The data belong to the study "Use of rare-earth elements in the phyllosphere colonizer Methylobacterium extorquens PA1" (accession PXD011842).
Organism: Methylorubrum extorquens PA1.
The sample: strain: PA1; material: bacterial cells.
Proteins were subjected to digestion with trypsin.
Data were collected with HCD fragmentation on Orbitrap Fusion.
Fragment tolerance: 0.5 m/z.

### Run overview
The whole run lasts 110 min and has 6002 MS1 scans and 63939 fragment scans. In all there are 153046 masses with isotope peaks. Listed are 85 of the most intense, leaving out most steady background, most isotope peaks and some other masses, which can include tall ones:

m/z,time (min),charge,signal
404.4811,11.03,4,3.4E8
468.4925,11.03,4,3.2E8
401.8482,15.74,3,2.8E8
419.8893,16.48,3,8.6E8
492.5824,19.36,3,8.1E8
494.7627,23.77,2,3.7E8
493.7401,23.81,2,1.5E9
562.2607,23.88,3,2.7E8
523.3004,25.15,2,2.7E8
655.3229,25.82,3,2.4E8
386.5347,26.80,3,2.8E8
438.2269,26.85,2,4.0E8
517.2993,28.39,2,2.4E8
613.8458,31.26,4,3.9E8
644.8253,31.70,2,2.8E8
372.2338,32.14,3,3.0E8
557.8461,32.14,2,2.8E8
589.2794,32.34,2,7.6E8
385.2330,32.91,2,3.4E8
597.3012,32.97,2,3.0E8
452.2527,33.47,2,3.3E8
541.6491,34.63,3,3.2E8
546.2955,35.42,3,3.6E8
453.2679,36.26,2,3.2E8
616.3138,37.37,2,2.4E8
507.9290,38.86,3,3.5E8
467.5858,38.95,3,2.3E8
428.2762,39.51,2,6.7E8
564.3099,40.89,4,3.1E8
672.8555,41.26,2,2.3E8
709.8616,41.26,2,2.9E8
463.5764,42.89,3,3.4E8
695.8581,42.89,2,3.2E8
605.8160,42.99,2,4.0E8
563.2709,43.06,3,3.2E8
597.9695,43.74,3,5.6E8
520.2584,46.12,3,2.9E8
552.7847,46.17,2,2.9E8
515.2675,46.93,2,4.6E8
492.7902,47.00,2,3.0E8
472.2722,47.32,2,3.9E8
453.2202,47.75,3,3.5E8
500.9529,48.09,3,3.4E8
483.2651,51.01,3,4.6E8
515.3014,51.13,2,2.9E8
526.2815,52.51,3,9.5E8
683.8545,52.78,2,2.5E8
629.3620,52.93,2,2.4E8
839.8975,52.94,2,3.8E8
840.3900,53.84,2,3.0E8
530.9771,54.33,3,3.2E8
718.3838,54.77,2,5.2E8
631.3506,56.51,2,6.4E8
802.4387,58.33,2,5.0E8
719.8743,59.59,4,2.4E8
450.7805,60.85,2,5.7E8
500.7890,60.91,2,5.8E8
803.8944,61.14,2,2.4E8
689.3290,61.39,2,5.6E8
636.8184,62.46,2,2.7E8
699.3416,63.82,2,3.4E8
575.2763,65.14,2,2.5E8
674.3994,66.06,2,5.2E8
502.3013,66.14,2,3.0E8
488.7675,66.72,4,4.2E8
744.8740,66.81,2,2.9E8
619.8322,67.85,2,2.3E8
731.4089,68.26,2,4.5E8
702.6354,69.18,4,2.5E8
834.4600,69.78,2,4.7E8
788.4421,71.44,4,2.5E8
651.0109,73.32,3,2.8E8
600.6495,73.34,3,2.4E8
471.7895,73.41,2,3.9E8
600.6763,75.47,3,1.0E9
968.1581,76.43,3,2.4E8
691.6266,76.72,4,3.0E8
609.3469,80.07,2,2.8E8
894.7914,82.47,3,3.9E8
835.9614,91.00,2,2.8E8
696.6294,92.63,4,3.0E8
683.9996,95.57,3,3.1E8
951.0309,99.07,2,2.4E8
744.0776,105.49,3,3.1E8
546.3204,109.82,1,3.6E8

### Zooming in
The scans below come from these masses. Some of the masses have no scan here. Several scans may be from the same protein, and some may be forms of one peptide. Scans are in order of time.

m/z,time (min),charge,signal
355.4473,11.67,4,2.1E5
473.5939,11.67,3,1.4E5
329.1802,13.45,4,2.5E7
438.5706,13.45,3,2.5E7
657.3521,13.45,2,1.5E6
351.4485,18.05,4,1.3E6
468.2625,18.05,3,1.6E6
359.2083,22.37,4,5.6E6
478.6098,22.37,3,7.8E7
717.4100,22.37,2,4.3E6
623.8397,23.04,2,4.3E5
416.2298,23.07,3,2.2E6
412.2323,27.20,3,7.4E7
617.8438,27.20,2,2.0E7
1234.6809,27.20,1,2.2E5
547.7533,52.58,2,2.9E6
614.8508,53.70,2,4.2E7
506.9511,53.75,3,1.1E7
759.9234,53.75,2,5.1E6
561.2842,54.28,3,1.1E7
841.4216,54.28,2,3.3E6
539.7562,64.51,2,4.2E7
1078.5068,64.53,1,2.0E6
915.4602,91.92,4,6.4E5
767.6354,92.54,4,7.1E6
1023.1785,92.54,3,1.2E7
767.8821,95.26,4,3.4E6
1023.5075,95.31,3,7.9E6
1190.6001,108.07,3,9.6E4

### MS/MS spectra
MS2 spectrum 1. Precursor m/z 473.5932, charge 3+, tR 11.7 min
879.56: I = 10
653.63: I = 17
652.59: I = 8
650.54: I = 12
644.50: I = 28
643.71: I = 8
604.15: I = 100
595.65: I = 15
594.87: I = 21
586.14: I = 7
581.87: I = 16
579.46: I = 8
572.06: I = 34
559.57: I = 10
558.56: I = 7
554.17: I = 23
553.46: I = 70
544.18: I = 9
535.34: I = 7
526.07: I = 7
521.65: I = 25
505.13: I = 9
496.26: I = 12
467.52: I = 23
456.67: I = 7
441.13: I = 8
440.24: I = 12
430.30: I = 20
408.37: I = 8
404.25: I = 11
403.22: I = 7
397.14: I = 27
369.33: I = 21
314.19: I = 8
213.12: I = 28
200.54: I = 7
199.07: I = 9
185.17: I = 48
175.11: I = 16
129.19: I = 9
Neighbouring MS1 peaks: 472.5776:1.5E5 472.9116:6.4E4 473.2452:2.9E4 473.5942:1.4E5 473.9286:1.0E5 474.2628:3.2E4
Best match: IVTPETKAEM(+15.99)KR
P(correct): 99%
Protein: Ketol-acid reductoisomerase (NADP(+)) (ilvC, A9VZF3, Methylorubrum extorquens)
Marked peaks:
y1	175.11
a2	185.17
b2	213.12
b3	314.19
y9^3	369.33
y10^3	403.22
y7^2	440.24
y8^2	505.13
y9^2	553.46
y4	579.46
y10-H2O^2	594.87
y10^2	604.15
y11-H2O^2	644.50
y5	650.54
y11^2	653.63
y7	879.56

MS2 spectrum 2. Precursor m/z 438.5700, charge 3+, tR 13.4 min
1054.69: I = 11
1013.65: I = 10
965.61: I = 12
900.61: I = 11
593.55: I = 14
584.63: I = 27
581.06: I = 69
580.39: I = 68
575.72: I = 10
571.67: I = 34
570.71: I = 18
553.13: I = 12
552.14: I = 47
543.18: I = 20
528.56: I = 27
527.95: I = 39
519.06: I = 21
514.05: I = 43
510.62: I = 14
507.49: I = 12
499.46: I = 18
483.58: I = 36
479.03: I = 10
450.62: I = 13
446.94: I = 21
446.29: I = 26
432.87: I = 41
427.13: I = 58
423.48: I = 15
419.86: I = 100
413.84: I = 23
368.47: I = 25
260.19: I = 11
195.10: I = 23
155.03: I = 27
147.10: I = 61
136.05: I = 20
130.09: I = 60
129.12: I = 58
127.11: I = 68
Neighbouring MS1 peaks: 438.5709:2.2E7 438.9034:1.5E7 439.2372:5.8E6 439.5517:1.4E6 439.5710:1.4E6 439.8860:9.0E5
Best match: GPGHTVRGEYLK
P(correct): 99%
Protein: Ketol-acid reductoisomerase (NADP(+)) (ilvC, A9VZF3, Methylorubrum extorquens)
Marked peaks:
a2	127.11
y1-H2O	129.12
immonium Y	136.05
y1	147.10
b2	155.03
y2	260.19
y9^3	368.47
y11^3	419.86
b9^2	446.29
y8^2	483.58
b10-H2O^2 or b10-NH3^2	519.06
b10^2	527.95
y4 or y9^2	552.14
b11-NH3^2 or b11-H2O^2	575.72
y10^2	580.39
b11^2	584.63
y8	965.61
b10	1054.69

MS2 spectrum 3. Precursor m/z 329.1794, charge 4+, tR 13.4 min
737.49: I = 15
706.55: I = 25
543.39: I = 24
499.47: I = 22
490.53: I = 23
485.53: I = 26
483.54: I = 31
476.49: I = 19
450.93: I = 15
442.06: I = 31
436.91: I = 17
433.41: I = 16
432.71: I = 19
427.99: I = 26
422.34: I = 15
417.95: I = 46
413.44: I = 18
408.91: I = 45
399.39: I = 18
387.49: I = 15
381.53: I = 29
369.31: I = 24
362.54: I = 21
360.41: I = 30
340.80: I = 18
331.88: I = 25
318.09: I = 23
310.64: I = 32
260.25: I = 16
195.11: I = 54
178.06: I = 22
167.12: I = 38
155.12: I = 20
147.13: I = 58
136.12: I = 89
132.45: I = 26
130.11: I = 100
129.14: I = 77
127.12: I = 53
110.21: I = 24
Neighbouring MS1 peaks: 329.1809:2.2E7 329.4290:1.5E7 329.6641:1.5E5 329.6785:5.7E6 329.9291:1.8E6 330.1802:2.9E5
The same neutral mass as scan 2, in a different charge state and at about the same time. Recurring here: scan 2's b2, y1, y2 and y8^2.
Best match: GPGHTVRGEYLK
P(correct): 98%
Protein: Ketol-acid reductoisomerase (NADP(+)) (ilvC, A9VZF3, Methylorubrum extorquens)
Marked peaks:
immonium H	110.21
a2	127.12
y1-H2O	129.14
immonium Y	136.12
y1	147.13
b2	155.12
y2	260.25
y10^3	387.49
y7^2	432.71
y8^2	483.54

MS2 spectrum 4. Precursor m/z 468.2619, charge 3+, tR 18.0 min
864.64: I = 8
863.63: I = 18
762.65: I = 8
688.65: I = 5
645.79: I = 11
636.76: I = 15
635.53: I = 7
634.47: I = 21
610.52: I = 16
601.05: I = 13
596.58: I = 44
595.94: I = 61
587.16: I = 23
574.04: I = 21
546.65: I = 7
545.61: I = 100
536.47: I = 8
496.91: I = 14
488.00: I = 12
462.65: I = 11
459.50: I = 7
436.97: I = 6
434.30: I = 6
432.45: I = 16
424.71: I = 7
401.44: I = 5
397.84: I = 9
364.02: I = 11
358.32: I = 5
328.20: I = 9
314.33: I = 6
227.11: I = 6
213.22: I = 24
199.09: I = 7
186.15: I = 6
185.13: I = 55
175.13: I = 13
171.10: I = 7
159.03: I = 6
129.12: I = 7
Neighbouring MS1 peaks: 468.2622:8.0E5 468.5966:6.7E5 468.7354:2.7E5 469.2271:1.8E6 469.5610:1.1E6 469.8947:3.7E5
Against scan 1, the neutral mass is about 15.99 Da lighter. The peaks in common include that scan's b2, b3 and y1. Shifted by that mass, divided by the ion's charge: scan 1's y5 to 634.47, y7 to 863.63, y7^2 to 432.45, y8^2 to 496.91, y9^2 to 545.61.
Best match: IVTPETKAEMKR
P(correct): 99%
Protein: Ketol-acid reductoisomerase (NADP(+)) (ilvC, A9VZF3, Methylorubrum extorquens)
Marked peaks:
y1	175.13
a2	185.13
b2	213.22
b3	314.33
y9^3	364.02
y10^3	397.84
y7^2	432.45
y3	434.30
parent-H2O^3	462.65
y8-H2O^2	488.00
y8^2	496.91
y9-H2O^2	536.47
y9^2	545.61
y10-H2O^2	587.16
y10^2	595.94
y5	634.47
y5 iso1	635.53
y11^2	645.79
y6	762.65
y7	863.63
y7 iso1	864.64

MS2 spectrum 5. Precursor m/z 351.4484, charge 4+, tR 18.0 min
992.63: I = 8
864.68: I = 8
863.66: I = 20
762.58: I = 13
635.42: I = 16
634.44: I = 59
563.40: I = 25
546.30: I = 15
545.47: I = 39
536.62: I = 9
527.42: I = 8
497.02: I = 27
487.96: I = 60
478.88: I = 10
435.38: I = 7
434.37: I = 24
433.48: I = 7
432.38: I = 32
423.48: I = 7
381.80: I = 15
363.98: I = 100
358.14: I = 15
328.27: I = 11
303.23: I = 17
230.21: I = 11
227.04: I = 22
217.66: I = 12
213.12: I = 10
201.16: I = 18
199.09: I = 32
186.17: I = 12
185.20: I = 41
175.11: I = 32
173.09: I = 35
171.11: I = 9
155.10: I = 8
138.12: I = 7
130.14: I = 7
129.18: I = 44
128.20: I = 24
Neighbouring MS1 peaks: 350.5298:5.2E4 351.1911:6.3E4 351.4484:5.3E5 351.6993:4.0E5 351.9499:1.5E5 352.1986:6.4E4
The same neutral mass as scan 4, at another charge and at about the same time. Shared peaks include scan 4's y3, y5, y6, y7, y7^2, y8^2, y9^2 and y9^3.
Best match: IVTPETKAEMKR
P(correct): 99%
Protein: Ketol-acid reductoisomerase (NADP(+)) (ilvC, A9VZF3, Methylorubrum extorquens)
Marked peaks:
y1	175.11
a2	185.20
b2	213.12
y3^2	217.66
y2	303.23
y9^3	363.98
y6^2	381.80
y7-H2O^2	423.48
y7^2	432.38
y3	434.37
y3 iso1	435.38
y8-H2O^2	487.96
y8^2	497.02
y9-H2O^2	536.62
y9^2	545.47
y4	563.40
y5	634.44
y5 iso1	635.42
y6	762.58
y7	863.66
y7 iso1	864.68
y8	992.63

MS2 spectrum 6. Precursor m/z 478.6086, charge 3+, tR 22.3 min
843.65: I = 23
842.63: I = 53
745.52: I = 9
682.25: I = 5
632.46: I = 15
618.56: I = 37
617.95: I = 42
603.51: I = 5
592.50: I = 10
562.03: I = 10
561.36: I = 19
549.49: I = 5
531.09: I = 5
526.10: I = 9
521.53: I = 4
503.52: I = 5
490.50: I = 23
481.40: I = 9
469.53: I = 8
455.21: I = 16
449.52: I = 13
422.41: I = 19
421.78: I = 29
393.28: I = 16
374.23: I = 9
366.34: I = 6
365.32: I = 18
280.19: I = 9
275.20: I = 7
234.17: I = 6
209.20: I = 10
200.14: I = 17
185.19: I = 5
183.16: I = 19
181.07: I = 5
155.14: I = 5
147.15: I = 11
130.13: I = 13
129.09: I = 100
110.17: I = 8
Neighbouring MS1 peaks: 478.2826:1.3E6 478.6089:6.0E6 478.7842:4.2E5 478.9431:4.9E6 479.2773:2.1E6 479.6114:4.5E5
Best match: AKLAAHPIEEVGAK
P(correct): 99%
Protein: Ketol-acid reductoisomerase (NADP(+)) (ilvC, A9VZF3, Methylorubrum extorquens)
Marked peaks:
immonium H	110.17
y1-H2O	129.09
y1	147.15
b2-NH3	183.16
b2	200.14
y3	275.20
y4	374.23
y8^2	421.78
b5 or y13^3	455.21
y9-H2O^2	481.40
y9^2	490.50
y5	503.52
y10^2	526.10
b10^2	531.09
y11^2	561.36
b6	592.50
y12^2	617.95
y6	632.46
y13^2	682.25
y7	745.52
y8	842.63
y8 iso1	843.65

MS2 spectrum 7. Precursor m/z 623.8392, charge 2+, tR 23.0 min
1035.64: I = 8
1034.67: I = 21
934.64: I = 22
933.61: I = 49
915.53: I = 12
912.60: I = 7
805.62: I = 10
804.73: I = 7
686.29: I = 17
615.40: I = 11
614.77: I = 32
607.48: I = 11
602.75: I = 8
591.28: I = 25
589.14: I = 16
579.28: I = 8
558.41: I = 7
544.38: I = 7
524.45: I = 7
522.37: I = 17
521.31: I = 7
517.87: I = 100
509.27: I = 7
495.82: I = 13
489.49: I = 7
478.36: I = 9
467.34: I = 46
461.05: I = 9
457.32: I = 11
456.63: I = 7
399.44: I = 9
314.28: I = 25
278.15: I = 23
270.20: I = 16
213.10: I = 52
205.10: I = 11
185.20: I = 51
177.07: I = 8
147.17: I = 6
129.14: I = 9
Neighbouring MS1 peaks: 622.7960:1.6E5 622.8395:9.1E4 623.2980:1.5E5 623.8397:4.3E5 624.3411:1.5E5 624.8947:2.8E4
Against scan 4, the neutral mass is about 156.10 Da lighter. Recurring here: that scan's b2 and b3. Moved by the same mass, divided by the ion's charge: that scan's y3 to 278.15 (y2 here), y5 to 478.36 (y4 here), y9^2 to 467.34 (y8^2 here), y10^2 to 517.87 (y9^2 here).
Best match: IVTPETKAEMK
P(correct): 99%
Protein: Ketol-acid reductoisomerase (NADP(+)) (ilvC, A9VZF3, Methylorubrum extorquens)
Marked peaks:
y1-H2O	129.14
y1	147.17
a2	185.20
b2	213.10
y2	278.15
b3	314.28
y8^2	467.34
y4	478.36
y9^2	517.87
b5-H2O	522.37
y10-H2O^2	558.41
parent-H2O^2	614.77
y8-H2O	915.53
y8	933.61
y8 iso1	934.64
y9	1034.67
y9 iso1	1035.64

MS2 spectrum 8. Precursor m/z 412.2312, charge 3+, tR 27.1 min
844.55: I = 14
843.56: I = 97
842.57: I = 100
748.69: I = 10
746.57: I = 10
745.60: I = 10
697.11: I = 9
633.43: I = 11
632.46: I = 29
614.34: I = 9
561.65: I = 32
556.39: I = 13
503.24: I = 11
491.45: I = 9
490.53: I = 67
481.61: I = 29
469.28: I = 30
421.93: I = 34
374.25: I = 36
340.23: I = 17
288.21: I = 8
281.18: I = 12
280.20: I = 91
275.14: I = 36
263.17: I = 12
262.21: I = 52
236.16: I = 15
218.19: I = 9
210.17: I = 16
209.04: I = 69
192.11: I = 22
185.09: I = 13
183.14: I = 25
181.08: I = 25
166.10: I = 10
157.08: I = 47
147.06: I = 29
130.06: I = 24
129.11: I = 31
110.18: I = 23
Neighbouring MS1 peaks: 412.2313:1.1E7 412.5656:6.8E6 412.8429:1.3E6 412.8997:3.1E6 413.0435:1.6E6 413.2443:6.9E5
Relative to scan 6, this peptide measures about 199.13 Da lighter. Shared peaks include scan 6's y4, y5, y6, y7, y8, y8^2, y9^2 and y11^2.
Best match: LAAHPIEEVGAK
P(correct): 99%
Protein: Ketol-acid reductoisomerase (NADP(+)) (ilvC, A9VZF3, Methylorubrum extorquens)
Marked peaks:
immonium H	110.18
y1-H2O	129.11
y1	147.06
a2	157.08
b2	185.09
y2	218.19
y3	275.14
y4	374.25
y8^2	421.93
y9^2	490.53
y5	503.24
y11^2	561.65
y6	632.46
y6 iso1	633.43
y7	745.60
y8	842.57

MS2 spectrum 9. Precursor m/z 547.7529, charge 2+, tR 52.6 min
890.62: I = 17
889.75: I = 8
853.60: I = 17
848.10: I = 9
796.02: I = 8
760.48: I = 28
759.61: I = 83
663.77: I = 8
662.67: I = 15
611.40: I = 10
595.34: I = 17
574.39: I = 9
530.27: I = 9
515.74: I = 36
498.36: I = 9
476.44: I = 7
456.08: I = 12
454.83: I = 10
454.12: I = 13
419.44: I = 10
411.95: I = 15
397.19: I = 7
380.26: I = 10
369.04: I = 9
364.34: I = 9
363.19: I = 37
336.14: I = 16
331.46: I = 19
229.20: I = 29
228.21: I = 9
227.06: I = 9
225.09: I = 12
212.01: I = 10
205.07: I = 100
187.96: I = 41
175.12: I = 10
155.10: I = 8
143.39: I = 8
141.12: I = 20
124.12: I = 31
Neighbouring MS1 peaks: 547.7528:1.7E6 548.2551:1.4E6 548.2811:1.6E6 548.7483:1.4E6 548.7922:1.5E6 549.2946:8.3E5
Best match: GM(+15.99)MPWISEK
P(correct): 98%
Protein: Ketol-acid reductoisomerase (NADP(+)) (ilvC, A9VZF3, Methylorubrum extorquens)
Marked peaks:
b2	205.07
b3	336.14
y3	363.19
y3 iso1	364.34
y6^2	380.26
y4	476.44
y5	662.67
y5 iso1	663.77
y6	759.61
y6 iso1	760.48
y7	890.62

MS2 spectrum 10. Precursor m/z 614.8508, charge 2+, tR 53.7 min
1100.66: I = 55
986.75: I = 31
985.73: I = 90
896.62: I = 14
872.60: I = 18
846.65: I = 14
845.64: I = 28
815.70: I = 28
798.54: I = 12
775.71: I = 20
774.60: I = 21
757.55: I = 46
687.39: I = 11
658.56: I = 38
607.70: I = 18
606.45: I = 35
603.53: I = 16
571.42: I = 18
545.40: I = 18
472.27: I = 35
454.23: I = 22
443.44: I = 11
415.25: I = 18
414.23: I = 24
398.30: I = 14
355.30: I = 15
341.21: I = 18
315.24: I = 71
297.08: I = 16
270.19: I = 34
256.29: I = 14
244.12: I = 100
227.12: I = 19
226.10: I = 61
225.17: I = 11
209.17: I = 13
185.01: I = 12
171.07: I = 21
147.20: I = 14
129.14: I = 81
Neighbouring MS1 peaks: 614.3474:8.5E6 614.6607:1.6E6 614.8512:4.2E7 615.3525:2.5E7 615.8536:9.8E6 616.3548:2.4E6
Best match: KDLDVLMVAPK
P(correct): 99%
Protein: Ketol-acid reductoisomerase (NADP(+)) (ilvC, A9VZF3, Methylorubrum extorquens)
Marked peaks:
y1-H2O	129.14
y1	147.20
b2-H2O or y2-H2O	226.10
b2 or y2	244.12
y3	315.24
y4	414.23
b4-H2O	454.23
b4	472.27
y5	545.40
b5	571.42
y6	658.56
y7	757.55
b7-NH3	798.54
b7	815.70
y8	872.60
b8-H2O	896.62
y9	985.73
y9 iso1	986.75
y10	1100.66

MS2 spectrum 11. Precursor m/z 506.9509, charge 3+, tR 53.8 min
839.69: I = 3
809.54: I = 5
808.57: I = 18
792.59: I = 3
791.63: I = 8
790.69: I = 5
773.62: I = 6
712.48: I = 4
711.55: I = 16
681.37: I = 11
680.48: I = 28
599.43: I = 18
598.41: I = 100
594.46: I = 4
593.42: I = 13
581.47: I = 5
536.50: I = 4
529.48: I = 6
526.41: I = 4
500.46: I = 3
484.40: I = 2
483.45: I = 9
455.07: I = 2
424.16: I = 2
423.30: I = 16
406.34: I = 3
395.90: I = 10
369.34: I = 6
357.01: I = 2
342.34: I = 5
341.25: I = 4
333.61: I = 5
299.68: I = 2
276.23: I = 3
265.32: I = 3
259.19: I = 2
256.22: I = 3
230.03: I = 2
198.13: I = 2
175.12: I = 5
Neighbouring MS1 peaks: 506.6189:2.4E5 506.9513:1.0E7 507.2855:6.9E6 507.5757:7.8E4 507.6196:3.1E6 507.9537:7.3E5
Best match: RVLNDIQSGIFTR
P(correct): 99%
Protein: Ketol-acid reductoisomerase (NADP(+)) (ilvC, A9VZF3, Methylorubrum extorquens)
Marked peaks:
y1	175.12
b2	256.22
y2	276.23
b3	369.34
y7-H2O^2	395.90
y3-NH3	406.34
y3	423.30
y3 iso1	424.16
b4 or b9-H2O^2	483.45
y4	536.50
b5-NH3	581.47
y5	593.42
y5 iso1	594.46
b5	598.41
b5 iso1	599.43
y6	680.48
y6 iso1	681.37
b6	711.55
b6 iso1	712.48
y7	808.57
y7 iso1	809.54
b7	839.69

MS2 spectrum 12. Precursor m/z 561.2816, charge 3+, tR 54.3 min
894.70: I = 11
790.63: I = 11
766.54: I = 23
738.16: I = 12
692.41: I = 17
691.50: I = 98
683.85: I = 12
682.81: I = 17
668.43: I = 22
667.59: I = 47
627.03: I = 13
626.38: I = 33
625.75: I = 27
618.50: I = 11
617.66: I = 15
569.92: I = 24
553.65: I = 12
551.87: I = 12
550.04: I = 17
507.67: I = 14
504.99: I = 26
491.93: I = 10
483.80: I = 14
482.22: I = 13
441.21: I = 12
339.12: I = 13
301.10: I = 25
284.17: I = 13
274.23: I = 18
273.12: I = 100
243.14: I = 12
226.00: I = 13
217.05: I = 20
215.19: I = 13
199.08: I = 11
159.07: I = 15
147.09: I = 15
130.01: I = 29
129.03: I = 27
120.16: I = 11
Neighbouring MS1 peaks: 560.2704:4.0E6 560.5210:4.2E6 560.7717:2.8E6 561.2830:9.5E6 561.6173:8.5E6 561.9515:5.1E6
Best match: NWMLENKVGQTSFK
P(correct): 99%
Protein: Ketol-acid reductoisomerase (NADP(+)) (ilvC, A9VZF3, Methylorubrum extorquens)
Marked peaks:
immonium F	120.16
y1	147.09
immonium W	159.07
a2	273.12
b2-NH3	284.17
b2	301.10
y4	482.22
y9^2	504.99
y11^2	625.75
y6	667.59
y6 iso1	668.43
y12^2	691.50
y7	766.54
y8	894.70

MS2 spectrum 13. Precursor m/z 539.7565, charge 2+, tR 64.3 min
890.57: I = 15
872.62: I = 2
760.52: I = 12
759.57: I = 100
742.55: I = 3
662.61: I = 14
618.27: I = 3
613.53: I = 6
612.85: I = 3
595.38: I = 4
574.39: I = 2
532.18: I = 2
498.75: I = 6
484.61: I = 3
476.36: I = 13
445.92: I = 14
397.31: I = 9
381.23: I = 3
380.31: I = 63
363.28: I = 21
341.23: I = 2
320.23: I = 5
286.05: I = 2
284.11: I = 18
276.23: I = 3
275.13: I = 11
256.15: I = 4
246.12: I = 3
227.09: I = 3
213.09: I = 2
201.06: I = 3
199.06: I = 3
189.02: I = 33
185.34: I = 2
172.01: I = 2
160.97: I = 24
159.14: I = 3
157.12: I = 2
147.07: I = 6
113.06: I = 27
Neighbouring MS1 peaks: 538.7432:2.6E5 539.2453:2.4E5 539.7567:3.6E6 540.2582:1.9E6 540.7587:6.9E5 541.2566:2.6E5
Against scan 9, this peptide measures about 15.99 Da lighter. Shared peaks include that scan's y3, y4, y5, y6, y6^2 and y7. Moved by the same mass: scan 9's b2 to 189.02, b3 to 320.23.
Best match: GMMPWISEK
P(correct): 99%
Protein: Ketol-acid reductoisomerase (NADP(+)) (ilvC, A9VZF3, Methylorubrum extorquens)
Marked peaks:
y1	147.07
immonium W	159.14
b2	189.02
y2	276.23
b3	320.23
y3	363.28
y6^2	380.31
y7^2	445.92
y4	476.36
y5	662.61
y6-NH3	742.55
y6	759.57
y6 iso1	760.52
y7-H2O	872.62
y7	890.57

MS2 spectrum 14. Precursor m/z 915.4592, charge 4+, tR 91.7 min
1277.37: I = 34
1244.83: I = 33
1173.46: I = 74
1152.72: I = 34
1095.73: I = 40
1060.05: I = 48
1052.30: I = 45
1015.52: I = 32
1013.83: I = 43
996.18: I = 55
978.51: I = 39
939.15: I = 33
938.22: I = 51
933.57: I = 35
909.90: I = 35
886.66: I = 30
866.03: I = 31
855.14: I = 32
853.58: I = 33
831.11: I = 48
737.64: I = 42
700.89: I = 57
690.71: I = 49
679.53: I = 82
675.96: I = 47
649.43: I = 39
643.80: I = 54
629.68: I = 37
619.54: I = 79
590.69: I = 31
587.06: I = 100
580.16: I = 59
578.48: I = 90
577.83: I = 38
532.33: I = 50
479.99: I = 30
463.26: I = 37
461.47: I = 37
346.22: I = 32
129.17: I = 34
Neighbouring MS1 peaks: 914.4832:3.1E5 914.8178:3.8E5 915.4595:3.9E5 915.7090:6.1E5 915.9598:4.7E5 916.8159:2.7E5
Best match: GEYLKGGGVPTLIAIAQDASGNAHDLGLSYASAN(+0.98)GGGR
P(correct): 90%
Protein: Ketol-acid reductoisomerase (NADP(+)) (ilvC, A9VZF3, Methylorubrum extorquens)
Marked peaks:
y4	346.22
y5	461.47
b4	463.26
b10^2	479.99
y6	532.33
b12^2	587.06
y7	619.54
b13^2	643.80
y8	690.71
y17^2	831.11
y9	853.58
y21^2	996.18
y22^2	1060.05
y23^2	1095.73

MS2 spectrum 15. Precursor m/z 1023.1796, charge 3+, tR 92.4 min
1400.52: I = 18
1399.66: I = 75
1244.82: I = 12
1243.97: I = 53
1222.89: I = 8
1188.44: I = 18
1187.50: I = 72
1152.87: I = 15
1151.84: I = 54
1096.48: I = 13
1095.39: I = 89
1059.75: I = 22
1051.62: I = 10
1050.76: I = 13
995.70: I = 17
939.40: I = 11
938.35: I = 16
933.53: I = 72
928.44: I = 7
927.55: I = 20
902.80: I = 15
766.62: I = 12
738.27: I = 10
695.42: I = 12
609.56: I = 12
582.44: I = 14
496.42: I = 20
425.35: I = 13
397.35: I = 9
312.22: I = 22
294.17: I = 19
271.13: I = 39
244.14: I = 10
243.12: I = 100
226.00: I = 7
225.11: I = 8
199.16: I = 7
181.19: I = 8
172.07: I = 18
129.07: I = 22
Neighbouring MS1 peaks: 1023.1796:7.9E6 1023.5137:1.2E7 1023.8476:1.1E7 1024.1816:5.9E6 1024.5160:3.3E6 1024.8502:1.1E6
Compared with scan 14, this peptide measures about 591.29 Da lighter. Shared peaks include that scan's y21^2, y22^2 and y23^2.
Best match: GGGVPTLIAIAQDASGNAHDLGLSYASANGGGR
P(correct): 90%
Protein: Ketol-acid reductoisomerase (NADP(+)) (ilvC, A9VZF3, Methylorubrum extorquens)
Marked peaks:
b3	172.07
a4	243.12
b4	271.13
b7	582.44
b8	695.42
b9	766.62
y19^2	902.80
y29^3	933.53
y20^2	938.35
y21^2	995.70
y22-H2O^2 or a12	1050.76
y22^2	1059.75
y23^2	1095.39
y24^2	1151.84
y25^2	1187.50
y26^2	1243.97
y29^2	1399.66

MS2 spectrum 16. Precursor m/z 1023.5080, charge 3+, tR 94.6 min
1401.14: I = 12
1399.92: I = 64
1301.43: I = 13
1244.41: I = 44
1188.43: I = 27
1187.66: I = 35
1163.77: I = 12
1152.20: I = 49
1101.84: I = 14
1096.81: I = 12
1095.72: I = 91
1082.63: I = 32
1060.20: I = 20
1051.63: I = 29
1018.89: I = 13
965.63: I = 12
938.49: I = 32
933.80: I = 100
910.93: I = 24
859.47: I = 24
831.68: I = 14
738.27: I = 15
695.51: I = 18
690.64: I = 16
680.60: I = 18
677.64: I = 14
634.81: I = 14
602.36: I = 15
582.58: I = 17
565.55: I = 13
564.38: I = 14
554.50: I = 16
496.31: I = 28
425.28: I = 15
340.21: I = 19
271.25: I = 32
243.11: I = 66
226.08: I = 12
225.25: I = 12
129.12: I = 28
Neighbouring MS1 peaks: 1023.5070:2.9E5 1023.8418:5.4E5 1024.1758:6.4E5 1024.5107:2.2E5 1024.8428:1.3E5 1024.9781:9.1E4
Against scan 15, the neutral mass is about 0.99 Da heavier. Shared peaks include that scan's y20^2, y22^2, y23^2, y24^2, y25^2, y26^2, y29^2 and y29^3.
Best match: GGGVPTLIAIAQDASGNAHDLGLSYASAN(+0.98)GGGR
P(correct): 85%
Protein: Ketol-acid reductoisomerase (NADP(+)) (ilvC, A9VZF3, Methylorubrum extorquens)
Marked peaks:
b4	271.25
a7 or y17^3	554.50
b7-H2O	564.38
b7	582.58
y7-NH3	602.36
b8-H2O	677.64
y8	690.64
b8	695.51
y18^2	859.47
y29^3	933.80
y20^2	938.49
y22^2	1060.20
y23^2	1095.72
y24^2	1152.20
y25^2	1187.66
y26^2	1244.41
y29^2	1399.92

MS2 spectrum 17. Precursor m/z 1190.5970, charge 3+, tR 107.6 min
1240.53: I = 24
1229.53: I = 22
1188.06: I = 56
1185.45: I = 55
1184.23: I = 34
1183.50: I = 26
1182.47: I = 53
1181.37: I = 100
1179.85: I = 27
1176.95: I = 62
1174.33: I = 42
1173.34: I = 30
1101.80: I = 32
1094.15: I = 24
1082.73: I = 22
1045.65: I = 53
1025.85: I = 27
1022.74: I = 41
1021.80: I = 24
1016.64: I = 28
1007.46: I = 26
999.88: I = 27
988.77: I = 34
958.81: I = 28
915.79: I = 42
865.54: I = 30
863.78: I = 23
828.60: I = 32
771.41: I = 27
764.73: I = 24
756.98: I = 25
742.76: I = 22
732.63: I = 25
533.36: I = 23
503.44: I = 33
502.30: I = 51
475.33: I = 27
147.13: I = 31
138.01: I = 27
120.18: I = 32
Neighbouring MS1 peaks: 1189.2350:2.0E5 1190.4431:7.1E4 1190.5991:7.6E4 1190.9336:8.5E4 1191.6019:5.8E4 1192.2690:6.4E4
Best match: AGIIETTFKEEC(+57.02)ETDLFGEQAVLC(+57.02)GGLVELIK
P(correct): 90%
Protein: Ketol-acid reductoisomerase (NADP(+)) (ilvC, A9VZF3, Methylorubrum extorquens)
Marked peaks:
immonium F	120.18
y1	147.13
y4	502.30
y7	771.41
y8	828.60
y9	988.77
b18^2	1021.80
y10	1101.80
b21^2	1185.45
y22^2	1240.53

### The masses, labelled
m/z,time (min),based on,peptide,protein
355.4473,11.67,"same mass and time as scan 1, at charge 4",IVTPETKAEM(+15.99)KR,ilvC
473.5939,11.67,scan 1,IVTPETKAEM(+15.99)KR,ilvC
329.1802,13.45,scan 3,GPGHTVRGEYLK,ilvC
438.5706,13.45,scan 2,GPGHTVRGEYLK,ilvC
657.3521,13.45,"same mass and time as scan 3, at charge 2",GPGHTVRGEYLK,ilvC
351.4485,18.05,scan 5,IVTPETKAEMKR,ilvC
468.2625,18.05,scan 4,IVTPETKAEMKR,ilvC
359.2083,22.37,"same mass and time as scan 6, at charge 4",AKLAAHPIEEVGAK,ilvC
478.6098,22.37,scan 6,AKLAAHPIEEVGAK,ilvC
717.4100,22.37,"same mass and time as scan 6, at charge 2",AKLAAHPIEEVGAK,ilvC
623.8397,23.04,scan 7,IVTPETKAEMK,ilvC
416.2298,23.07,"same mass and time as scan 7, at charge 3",IVTPETKAEMK,ilvC
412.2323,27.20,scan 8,LAAHPIEEVGAK,ilvC
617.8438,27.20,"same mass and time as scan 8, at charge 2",LAAHPIEEVGAK,ilvC
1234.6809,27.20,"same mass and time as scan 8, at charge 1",LAAHPIEEVGAK,ilvC
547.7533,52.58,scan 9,GM(+15.99)MPWISEK,ilvC
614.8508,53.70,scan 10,KDLDVLMVAPK,ilvC
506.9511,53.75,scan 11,RVLNDIQSGIFTR,ilvC
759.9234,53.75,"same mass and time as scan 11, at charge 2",RVLNDIQSGIFTR,ilvC
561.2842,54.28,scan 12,NWMLENKVGQTSFK,ilvC
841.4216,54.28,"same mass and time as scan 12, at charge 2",NWMLENKVGQTSFK,ilvC
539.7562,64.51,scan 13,GMMPWISEK,ilvC
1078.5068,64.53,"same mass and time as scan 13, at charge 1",GMMPWISEK,ilvC
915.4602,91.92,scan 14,GEYLKGGGVPTLIAIAQDASGNAHDLGLSYASAN(+0.98)GGGR,ilvC
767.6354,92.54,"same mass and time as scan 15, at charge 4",GGGVPTLIAIAQDASGNAHDLGLSYASANGGGR,ilvC
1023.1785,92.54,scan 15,GGGVPTLIAIAQDASGNAHDLGLSYASANGGGR,ilvC
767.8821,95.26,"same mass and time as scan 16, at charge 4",GGGVPTLIAIAQDASGNAHDLGLSYASAN(+0.98)GGGR,ilvC
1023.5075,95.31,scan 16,GGGVPTLIAIAQDASGNAHDLGLSYASAN(+0.98)GGGR,ilvC
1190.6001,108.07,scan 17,AGIIETTFKEEC(+57.02)ETDLFGEQAVLC(+57.02)GGLVELIK,ilvC

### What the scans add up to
- Scans 1, 2, 3, 4, 5, 6, 7, 8, 9, 10, 11, 12, 13, 14, 15, 16 and 17: 12 peptides of Ketol-acid reductoisomerase (NADP(+)) (ilvC, A9VZF3, Methylorubrum extorquens). These scans cover residues 121-208, 266-303, 307-320 and 323-331 of its 339 residues.